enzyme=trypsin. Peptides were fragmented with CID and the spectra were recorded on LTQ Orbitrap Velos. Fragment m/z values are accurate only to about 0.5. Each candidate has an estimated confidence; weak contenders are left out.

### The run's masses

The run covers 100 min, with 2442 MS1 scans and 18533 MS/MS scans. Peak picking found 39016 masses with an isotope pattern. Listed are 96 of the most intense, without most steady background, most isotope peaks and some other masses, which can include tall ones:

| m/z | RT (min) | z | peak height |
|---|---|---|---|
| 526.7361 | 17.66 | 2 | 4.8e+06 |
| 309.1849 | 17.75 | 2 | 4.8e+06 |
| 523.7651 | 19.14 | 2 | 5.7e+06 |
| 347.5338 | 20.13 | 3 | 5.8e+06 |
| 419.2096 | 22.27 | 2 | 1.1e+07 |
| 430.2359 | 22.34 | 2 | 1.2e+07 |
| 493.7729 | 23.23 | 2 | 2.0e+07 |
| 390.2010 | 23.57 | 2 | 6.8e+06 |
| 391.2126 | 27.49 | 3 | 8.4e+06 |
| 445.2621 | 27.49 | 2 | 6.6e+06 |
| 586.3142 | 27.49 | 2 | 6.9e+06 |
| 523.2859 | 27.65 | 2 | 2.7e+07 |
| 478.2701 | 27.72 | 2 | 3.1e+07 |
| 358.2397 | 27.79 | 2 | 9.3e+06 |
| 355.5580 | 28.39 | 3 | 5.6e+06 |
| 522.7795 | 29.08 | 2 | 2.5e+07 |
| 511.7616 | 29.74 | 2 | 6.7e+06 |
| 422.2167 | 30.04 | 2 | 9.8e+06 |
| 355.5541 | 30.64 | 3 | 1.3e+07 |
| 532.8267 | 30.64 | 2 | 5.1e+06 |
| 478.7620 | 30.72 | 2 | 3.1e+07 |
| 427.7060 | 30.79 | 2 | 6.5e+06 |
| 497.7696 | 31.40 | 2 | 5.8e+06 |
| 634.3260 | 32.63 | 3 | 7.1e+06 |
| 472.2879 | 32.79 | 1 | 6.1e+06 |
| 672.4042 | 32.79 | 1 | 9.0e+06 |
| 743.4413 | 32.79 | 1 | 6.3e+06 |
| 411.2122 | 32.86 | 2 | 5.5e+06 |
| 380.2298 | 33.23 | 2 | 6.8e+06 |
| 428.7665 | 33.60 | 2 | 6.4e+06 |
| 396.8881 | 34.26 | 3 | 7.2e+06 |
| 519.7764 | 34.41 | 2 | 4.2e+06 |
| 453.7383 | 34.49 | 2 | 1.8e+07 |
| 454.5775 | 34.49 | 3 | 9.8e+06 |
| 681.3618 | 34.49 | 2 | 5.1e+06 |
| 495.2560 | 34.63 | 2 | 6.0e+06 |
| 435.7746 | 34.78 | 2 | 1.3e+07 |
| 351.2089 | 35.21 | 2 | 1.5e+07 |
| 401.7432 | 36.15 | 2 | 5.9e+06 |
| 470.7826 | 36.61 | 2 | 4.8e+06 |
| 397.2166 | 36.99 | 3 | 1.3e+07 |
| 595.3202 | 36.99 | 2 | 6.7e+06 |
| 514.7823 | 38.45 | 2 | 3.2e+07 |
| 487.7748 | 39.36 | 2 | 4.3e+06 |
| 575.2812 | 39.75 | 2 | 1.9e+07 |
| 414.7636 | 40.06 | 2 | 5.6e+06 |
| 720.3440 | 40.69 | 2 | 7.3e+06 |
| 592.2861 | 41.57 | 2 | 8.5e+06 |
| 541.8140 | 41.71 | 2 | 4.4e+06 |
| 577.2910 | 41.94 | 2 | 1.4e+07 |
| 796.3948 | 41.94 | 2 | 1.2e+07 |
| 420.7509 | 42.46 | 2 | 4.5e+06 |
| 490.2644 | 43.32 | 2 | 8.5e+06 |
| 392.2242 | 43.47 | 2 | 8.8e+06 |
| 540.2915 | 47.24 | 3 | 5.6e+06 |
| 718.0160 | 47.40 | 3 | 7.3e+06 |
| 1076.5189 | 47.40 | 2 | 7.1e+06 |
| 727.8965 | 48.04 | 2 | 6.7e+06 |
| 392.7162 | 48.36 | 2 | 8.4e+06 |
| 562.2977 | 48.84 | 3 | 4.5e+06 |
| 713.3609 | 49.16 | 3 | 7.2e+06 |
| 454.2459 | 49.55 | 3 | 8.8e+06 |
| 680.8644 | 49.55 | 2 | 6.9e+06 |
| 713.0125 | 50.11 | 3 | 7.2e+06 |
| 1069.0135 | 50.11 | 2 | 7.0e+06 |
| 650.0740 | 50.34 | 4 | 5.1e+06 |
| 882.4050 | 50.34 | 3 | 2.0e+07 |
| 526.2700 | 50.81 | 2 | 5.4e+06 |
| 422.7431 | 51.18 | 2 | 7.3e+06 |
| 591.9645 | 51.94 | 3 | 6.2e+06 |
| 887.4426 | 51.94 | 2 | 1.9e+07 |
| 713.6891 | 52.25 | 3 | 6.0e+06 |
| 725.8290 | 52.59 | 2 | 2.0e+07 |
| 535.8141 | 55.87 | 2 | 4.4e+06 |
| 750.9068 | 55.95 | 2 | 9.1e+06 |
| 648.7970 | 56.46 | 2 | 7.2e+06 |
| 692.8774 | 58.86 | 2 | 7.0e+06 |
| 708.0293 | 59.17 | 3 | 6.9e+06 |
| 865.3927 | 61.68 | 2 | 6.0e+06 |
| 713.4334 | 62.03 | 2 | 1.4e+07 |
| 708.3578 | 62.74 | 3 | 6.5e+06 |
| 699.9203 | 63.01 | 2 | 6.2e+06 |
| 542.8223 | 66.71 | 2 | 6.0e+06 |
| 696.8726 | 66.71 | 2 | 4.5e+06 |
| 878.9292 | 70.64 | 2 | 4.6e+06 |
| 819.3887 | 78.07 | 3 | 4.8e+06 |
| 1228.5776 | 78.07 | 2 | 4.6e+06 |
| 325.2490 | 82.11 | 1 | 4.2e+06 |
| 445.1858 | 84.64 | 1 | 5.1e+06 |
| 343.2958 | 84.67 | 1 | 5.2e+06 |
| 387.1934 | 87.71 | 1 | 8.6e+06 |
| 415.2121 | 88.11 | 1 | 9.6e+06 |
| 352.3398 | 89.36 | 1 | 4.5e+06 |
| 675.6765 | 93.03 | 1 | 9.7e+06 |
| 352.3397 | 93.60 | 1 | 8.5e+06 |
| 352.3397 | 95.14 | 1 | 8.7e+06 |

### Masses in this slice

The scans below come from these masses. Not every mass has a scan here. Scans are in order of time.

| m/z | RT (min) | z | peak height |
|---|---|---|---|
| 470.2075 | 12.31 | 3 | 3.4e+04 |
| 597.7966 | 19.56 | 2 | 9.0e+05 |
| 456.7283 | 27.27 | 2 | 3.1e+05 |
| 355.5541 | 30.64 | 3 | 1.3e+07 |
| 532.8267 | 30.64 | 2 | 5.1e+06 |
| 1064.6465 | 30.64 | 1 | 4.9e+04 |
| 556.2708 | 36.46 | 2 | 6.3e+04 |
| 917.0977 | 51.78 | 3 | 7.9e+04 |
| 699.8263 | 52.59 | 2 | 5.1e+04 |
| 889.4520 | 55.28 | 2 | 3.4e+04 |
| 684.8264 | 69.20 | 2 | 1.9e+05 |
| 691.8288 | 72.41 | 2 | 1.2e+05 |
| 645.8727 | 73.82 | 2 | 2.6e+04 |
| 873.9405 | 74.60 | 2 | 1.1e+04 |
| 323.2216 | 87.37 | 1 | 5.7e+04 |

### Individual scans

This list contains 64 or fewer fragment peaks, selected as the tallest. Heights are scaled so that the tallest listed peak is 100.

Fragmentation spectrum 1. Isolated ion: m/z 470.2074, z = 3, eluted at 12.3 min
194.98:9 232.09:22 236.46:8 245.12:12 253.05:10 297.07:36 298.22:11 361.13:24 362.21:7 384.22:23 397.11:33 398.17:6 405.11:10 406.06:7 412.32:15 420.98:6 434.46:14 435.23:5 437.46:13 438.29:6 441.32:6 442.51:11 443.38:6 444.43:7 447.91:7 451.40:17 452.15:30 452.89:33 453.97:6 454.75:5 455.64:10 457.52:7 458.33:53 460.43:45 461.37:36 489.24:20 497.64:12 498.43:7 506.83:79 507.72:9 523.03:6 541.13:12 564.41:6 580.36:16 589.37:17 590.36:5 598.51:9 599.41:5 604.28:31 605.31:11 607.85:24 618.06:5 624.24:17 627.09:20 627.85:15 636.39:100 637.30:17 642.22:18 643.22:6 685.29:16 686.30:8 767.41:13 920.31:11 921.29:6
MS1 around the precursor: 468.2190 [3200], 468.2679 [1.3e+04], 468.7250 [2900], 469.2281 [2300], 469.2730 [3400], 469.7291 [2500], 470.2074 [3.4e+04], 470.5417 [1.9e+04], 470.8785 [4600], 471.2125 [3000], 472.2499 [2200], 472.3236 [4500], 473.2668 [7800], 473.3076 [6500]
Fragment annotation:
mz,ion
194.98,b2
232.09,y2
245.12,y4²⁺
361.13,y3
362.21,y3 M+1
384.22,y6²⁺
397.11,b4
398.17,b4 M+1
460.43,b9²⁺
489.24,y4
506.83,y9²⁺
541.13,b6
564.41,y10²⁺
580.36,b11-H2O²⁺
589.37,b11²⁺
604.28,y5
605.31,y5 M+1
607.85,y11²⁺
624.24,b7-H2O
636.39,y12²⁺
642.22,b7
643.22,b7 M+1
767.41,y6
920.31,b9
921.29,b9 M+1
Peptide: HGSDSGTYDKEGR
Estimated probability: 0.99

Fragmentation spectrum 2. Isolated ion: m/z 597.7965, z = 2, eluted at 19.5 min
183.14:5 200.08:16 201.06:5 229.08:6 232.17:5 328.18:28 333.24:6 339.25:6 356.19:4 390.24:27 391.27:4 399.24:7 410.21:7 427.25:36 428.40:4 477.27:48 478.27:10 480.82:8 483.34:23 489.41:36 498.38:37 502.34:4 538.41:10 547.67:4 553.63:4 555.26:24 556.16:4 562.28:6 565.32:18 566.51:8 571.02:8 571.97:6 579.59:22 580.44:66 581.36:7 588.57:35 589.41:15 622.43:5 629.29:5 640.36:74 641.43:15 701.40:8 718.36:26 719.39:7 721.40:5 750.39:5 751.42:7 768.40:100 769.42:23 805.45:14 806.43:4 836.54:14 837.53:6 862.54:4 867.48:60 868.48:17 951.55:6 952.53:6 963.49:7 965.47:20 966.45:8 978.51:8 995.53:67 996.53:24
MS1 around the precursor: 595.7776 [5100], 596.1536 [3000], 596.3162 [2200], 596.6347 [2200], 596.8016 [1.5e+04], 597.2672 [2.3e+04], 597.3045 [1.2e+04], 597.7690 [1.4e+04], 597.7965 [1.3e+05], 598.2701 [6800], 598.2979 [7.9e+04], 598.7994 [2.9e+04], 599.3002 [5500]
Fragment annotation:
mz,ion
183.14,b2-NH3
200.08,b2
232.17,y2
328.18,b3
333.24,y3
390.24,y4
391.27,y4 M+1
399.24,a4
410.21,b4-NH3
427.25,b4
428.40,b4 M+1
477.27,y5
478.27,y5 M+1
489.41,y9-H2O²⁺
498.38,y9²⁺
555.26,b5
556.16,b5 M+1
562.28,y10²⁺
588.57,precursor-H2O²⁺
640.36,y6
641.43,y6 M+1
701.40,b6-NH3
718.36,b6
719.39,b6 M+1
750.39,y7-H2O
751.42,y7-NH3
768.40,y7
769.42,y7 M+1
805.45,b7
806.43,b7 M+1
862.54,b8
867.48,y8
868.48,y8 M+1
963.49,b9
978.51,y9-NH3
995.53,y9
996.53,y9 M+1
Peptide: AQQVQYSGTGR
Estimated probability: 0.99

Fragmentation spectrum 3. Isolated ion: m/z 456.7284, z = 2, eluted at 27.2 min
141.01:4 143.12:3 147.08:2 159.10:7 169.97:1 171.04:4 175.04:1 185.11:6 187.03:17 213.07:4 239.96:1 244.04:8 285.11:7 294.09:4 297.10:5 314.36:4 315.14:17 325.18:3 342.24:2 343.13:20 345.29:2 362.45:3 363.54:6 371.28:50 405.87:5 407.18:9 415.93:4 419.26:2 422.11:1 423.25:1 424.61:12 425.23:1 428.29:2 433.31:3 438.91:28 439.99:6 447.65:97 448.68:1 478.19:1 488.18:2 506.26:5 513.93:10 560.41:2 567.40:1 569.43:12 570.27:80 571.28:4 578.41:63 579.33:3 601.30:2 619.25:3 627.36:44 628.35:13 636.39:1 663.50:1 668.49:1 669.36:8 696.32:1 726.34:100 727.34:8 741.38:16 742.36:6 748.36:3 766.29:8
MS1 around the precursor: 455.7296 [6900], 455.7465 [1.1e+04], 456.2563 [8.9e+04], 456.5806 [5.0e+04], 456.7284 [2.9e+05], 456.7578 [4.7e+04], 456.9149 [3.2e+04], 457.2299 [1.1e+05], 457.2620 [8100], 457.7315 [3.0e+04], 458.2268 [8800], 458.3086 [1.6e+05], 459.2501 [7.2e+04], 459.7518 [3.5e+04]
Fragment annotation:
mz,ion
147.08,y1
159.10,a2
187.03,b2
244.04,b3
294.09,y2
315.14,a4
325.18,b4-H2O
343.13,b4
407.18,y3
428.29,y7²⁺
447.65,precursor-H2O²⁺
488.18,b5-H2O
506.26,b5
570.27,y4
571.28,y4 M+1
619.25,b6
669.36,y5
726.34,y6
727.34,y6 M+1
748.36,b7-H2O
766.29,b7
Peptide: GEGVYLM[+15.9949]K
Estimated probability: 0.99

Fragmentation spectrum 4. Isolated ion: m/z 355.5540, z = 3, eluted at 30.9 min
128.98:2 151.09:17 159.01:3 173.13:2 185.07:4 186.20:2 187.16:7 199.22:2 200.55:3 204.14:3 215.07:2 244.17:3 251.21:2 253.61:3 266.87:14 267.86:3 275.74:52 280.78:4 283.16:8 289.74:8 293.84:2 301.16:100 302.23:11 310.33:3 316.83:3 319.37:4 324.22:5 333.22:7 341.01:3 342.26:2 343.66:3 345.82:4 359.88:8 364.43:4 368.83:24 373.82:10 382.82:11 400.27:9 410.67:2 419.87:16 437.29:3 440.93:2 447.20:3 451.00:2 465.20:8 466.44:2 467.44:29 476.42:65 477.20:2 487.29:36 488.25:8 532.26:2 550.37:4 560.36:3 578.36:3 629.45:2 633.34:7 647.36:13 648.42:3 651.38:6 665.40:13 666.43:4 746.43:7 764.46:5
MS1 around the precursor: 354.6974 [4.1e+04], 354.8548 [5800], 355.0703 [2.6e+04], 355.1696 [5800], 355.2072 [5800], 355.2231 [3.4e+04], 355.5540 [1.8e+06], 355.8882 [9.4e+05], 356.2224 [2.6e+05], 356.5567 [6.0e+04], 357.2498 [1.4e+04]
Fragment annotation:
mz,ion
151.09,y3²⁺
204.14,y2
244.17,y5²⁺
283.16,y3-H2O
289.74,b5²⁺
301.16,y3
333.22,b6²⁺
373.82,b7-H2O²⁺
382.82,b7²⁺
400.27,y4
419.87,y8²⁺
465.20,b4
467.44,y9-H2O²⁺
476.42,y9²⁺
487.29,y5
488.25,y5 M+1
560.36,b5-H2O
578.36,b5
647.36,b6-H2O
648.42,b6-H2O M+1
665.40,b6
666.43,b6 M+1
746.43,b7-H2O
764.46,b7
Peptide: ILHTISVPGK
Estimated probability: 0.99

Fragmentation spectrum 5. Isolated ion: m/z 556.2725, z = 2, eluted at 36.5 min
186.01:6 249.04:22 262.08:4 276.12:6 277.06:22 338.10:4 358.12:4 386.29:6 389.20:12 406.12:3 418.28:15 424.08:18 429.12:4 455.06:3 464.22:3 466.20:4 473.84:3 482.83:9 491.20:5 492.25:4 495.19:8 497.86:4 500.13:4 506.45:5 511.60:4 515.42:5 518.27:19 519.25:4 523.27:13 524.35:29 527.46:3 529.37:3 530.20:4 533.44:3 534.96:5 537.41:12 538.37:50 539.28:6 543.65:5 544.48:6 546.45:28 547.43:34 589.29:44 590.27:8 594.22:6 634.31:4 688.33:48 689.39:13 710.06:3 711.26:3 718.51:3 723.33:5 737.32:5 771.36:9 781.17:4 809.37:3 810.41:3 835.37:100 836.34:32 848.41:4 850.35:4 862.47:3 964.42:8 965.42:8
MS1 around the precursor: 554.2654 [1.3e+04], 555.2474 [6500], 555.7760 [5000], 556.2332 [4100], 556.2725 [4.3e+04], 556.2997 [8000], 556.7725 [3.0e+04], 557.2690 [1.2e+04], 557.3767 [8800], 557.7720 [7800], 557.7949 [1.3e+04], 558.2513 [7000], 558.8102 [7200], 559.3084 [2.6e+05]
Fragment annotation:
mz,ion
249.04,a2
276.12,y2
277.06,b2
389.20,y3
406.12,b3-H2O
418.28,y7²⁺
424.08,b3
482.83,y8²⁺
495.19,a4
518.27,y4
519.25,y4 M+1
523.27,b4
547.43,precursor-H2O²⁺
589.29,y5
590.27,y5 M+1
594.22,b5
688.33,y6
689.39,y6 M+1
723.33,b6
835.37,y7
964.42,y8
965.42,b8
Peptide: FEM[+15.9949]VAEIEK
Estimated probability: 0.90

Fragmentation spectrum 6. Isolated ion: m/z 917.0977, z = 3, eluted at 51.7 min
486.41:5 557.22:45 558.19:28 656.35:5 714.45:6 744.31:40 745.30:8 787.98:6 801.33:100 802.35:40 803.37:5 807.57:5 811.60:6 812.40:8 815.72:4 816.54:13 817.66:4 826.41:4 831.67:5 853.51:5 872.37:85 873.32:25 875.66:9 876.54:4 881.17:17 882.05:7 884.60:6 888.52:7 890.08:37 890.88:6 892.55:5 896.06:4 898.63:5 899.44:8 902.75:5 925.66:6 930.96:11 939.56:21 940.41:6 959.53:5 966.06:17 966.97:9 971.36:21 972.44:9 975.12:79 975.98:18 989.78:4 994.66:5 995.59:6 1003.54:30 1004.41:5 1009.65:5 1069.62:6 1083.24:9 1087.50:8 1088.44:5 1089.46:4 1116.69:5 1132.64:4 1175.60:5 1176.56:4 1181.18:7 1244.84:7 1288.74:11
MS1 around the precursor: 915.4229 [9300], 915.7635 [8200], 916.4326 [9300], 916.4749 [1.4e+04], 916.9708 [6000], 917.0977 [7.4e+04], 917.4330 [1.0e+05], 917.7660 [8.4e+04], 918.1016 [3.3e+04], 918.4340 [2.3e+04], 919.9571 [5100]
Fragment annotation:
mz,ion
557.22,a5
744.31,y6
745.30,y6 M+1
787.98,b13²⁺
801.33,y7
802.35,y7 M+1
816.54,b14²⁺
872.37,y8
873.32,y8 M+1
888.52,b7
890.08,b15²⁺
896.06,y16²⁺
939.56,b16²⁺
959.53,b8
966.06,b17-H2O²⁺
971.36,y9
972.44,y9 M+1
975.12,b17²⁺
1003.54,b18²⁺
1009.65,y18²⁺
1083.24,y19²⁺
1087.50,b9
1088.44,b9 M+1
1132.64,y20²⁺
1175.60,y11
Peptide: EVQEVFRAQDQDEGFVAGPEQQSR
Estimated probability: 0.99

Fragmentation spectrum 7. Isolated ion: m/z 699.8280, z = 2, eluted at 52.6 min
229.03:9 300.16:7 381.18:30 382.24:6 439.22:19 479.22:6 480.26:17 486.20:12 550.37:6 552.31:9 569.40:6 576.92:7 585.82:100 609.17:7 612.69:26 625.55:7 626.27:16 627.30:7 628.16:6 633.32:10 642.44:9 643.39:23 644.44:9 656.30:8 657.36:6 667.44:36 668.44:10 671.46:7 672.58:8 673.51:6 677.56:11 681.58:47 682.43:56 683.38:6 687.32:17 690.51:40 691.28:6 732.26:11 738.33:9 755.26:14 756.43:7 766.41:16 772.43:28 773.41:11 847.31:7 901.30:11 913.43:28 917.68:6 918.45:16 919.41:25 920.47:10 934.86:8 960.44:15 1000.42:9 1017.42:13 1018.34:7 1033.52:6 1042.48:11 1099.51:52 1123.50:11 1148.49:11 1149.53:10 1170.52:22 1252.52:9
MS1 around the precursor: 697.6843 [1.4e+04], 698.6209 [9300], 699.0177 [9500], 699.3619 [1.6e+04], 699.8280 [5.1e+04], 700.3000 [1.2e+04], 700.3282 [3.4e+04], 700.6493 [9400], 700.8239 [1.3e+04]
Fragment annotation:
mz,ion
229.03,b2
300.16,b3
439.22,y3
486.20,b5
550.37,y9²⁺
552.31,y4
576.92,y10-H2O²⁺
585.82,y10²⁺
633.32,b6
642.44,y11²⁺
667.44,y5
668.44,y5 M+1
690.51,precursor-H2O²⁺
732.26,b7
766.41,y6
847.31,b8
913.43,y7
960.44,b9
1042.48,y8
1099.51,y9
1123.50,b10
1170.52,y10
1252.52,b11
Peptide: DLAGEM[+15.9949]VDLYEK
Estimated probability: 0.99

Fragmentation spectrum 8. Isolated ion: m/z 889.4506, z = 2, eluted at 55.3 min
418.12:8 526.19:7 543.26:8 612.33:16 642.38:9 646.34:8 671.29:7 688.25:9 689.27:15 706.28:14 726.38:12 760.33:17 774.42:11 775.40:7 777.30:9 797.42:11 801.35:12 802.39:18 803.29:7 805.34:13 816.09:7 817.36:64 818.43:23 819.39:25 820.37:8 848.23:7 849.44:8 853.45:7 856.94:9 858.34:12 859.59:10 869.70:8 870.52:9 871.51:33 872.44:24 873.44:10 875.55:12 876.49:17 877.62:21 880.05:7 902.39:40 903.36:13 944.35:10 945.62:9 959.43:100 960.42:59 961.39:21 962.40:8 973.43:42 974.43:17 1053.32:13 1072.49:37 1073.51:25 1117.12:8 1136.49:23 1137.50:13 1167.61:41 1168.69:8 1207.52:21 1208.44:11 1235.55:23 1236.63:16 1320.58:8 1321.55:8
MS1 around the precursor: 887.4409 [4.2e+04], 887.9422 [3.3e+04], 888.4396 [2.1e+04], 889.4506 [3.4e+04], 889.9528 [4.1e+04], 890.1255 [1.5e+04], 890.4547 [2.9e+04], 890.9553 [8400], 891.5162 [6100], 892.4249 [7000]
Fragment annotation:
mz,ion
418.12,y4
526.19,b5-NH3
543.26,b5
646.34,y6
688.25,b6-H2O
689.27,b6-NH3
706.28,b6
760.33,y7
801.35,b7-H2O
802.39,b7-NH3
803.29,b7-NH3 M+1
817.36,y8
818.43,y8 M+1
819.39,b7
820.37,b7 M+1
944.35,b9-NH3
959.43,y10
960.42,y10 M+1
1072.49,y11
1073.51,y11 M+1
1235.55,y12
1236.63,y12 M+1
Peptide: IGENEYIAAGNIDGTLK
Estimated probability: 0.90

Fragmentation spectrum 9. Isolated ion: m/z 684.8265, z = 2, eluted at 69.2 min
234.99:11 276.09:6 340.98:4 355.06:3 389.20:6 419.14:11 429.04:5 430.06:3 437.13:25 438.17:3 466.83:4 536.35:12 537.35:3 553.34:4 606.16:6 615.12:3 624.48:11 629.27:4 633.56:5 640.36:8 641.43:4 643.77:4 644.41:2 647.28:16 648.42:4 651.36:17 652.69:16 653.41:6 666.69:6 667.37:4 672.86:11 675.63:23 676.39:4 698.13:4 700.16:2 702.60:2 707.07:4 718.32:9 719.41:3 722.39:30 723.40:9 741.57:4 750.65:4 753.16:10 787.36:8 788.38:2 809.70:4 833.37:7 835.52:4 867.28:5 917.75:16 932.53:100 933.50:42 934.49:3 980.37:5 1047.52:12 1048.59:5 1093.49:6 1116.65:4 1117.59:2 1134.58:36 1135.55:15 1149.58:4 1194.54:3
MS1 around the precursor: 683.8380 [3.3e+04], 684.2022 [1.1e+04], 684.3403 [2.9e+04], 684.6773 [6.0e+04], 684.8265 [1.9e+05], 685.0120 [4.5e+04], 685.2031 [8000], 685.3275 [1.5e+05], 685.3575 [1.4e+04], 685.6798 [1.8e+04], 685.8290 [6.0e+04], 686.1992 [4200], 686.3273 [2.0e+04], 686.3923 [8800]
Fragment annotation:
mz,ion
234.99,b2
276.09,y2
389.20,y3
419.14,b4-H2O
437.13,b4
438.17,b4 M+1
466.83,y8²⁺
536.35,y4
537.35,y4 M+1
629.27,b6-H2O
647.28,b6
648.42,b6 M+1
651.36,y5
675.63,precursor-H2O²⁺
718.32,b7
719.41,b7 M+1
722.39,y6
723.40,y6 M+1
833.37,b8
835.52,y7
932.53,y8
933.50,y8 M+1
980.37,b9
1047.52,y9
1048.59,y9 M+1
1093.49,b10
1116.65,y10-H2O
1134.58,y10
1135.55,y10 M+1
1194.54,b11
Peptide: SM[+15.9949]SDPIADFLTR
Estimated probability: 0.99

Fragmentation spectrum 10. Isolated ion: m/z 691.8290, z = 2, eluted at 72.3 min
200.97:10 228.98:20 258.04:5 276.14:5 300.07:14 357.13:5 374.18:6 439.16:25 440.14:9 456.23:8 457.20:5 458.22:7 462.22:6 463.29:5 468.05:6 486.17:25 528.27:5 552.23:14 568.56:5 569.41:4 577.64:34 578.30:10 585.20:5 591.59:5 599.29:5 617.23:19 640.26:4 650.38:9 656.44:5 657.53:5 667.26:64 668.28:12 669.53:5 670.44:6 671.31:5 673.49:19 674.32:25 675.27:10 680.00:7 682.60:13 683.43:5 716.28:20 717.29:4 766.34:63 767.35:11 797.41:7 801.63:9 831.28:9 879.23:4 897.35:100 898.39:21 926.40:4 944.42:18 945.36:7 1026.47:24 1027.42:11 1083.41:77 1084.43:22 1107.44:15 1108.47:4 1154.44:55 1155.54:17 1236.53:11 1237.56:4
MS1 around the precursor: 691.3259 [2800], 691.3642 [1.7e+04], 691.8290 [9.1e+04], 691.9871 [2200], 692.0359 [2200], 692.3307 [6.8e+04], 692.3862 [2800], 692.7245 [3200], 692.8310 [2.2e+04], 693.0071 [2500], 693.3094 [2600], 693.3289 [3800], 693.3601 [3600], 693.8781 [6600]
Relative to scan 7, this peptide measures about 16.00 Da lighter. Shared peaks include scan 7's b2, b3, b5, y3, y4, y5 and y6. Moved by the same mass: that scan's b6 to 617.23, b7 to 716.28, b8 to 831.28, b9 to 944.42, b10 to 1107.44.
Fragment annotation:
mz,ion
200.97,a2
228.98,b2
258.04,y2-H2O
276.14,y2
300.07,b3
357.13,b4
439.16,y3
440.14,y3 M+1
458.22,a5
468.05,b5-H2O
486.17,b5
552.23,y4
577.64,y10²⁺
599.29,b6-H2O
617.23,b6
667.26,y5
668.28,y5 M+1
682.60,precursor-H2O²⁺
716.28,b7
717.29,b7 M+1
766.34,y6
767.35,y6 M+1
831.28,b8
897.35,y7
898.39,y7 M+1
926.40,b9-H2O
944.42,b9
945.36,b9 M+1
1026.47,y8
1027.42,y8 M+1
1083.41,y9
1084.43,y9 M+1
1107.44,b10
1108.47,b10 M+1
1154.44,y10
1155.54,y10 M+1
1236.53,b11
1237.56,b11 M+1
Peptide: DLAGEMVDLYEK
Estimated probability: 0.99

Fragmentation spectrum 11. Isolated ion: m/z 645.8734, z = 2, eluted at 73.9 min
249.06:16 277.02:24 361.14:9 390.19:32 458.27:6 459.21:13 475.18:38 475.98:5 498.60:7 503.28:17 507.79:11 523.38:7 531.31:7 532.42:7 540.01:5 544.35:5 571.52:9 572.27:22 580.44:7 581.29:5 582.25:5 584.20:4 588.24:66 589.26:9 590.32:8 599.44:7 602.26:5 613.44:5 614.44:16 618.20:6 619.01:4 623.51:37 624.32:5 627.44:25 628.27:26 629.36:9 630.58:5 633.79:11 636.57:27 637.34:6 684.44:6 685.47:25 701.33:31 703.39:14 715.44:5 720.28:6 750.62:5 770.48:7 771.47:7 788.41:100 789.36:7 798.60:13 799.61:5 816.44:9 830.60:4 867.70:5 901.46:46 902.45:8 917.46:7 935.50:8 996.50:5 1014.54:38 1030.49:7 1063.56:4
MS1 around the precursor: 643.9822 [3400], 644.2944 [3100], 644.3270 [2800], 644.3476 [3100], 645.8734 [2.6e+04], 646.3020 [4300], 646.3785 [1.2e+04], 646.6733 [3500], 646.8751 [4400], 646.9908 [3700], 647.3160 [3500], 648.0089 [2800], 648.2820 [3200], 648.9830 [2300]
Fragment annotation:
mz,ion
249.06,a2
277.02,b2
361.14,y3
390.19,b3
475.18,y4
475.98,y4 M+1
503.28,b4
507.79,y9²⁺
572.27,b5-H2O
588.24,y5
589.26,y5 M+1
590.32,b5
685.47,b6-H2O
701.33,y6
703.39,b6
788.41,y7
789.36,y7 M+1
816.44,b7
901.46,y8
902.45,y8 M+1
996.50,y9-H2O
1014.54,y9
Peptide: LYLLSIINGER
Estimated probability: 0.99

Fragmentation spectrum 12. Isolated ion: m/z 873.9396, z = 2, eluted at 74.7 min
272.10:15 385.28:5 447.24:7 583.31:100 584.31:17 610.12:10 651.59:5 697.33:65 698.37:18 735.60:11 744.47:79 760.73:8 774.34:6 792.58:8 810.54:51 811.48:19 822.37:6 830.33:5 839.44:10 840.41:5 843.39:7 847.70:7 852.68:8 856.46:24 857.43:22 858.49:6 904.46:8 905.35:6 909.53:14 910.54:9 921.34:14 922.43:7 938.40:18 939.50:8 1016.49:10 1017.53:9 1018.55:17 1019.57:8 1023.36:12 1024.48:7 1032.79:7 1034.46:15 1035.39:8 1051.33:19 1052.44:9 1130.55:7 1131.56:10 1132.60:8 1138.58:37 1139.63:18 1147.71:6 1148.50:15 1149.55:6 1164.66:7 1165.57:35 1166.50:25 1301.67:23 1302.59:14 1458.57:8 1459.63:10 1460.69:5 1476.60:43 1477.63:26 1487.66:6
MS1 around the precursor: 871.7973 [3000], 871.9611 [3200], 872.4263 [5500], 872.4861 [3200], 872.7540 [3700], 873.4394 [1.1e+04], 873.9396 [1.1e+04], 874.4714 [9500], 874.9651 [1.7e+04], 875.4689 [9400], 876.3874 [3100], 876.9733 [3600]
Fragment annotation: -
Peptide: unknown

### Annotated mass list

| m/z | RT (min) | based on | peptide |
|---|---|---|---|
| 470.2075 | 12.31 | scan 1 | HGSDSGTYDKEGR |
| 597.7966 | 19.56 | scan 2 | AQQVQYSGTGR |
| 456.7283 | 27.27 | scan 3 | GEGVYLM[+15.9949]K |
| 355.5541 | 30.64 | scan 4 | ILHTISVPGK |
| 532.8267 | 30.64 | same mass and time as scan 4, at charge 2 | ILHTISVPGK |
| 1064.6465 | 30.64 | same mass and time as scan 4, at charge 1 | ILHTISVPGK |
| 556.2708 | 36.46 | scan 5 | FEM[+15.9949]VAEIEK |
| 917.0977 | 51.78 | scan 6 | EVQEVFRAQDQDEGFVAGPEQQSR |
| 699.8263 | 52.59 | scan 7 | DLAGEM[+15.9949]VDLYEK |
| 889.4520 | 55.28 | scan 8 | IGENEYIAAGNIDGTLK |
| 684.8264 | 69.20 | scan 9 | SM[+15.9949]SDPIADFLTR |
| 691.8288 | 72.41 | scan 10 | DLAGEMVDLYEK |
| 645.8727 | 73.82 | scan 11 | LYLLSIINGER |
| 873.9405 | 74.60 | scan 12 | unlabelled |
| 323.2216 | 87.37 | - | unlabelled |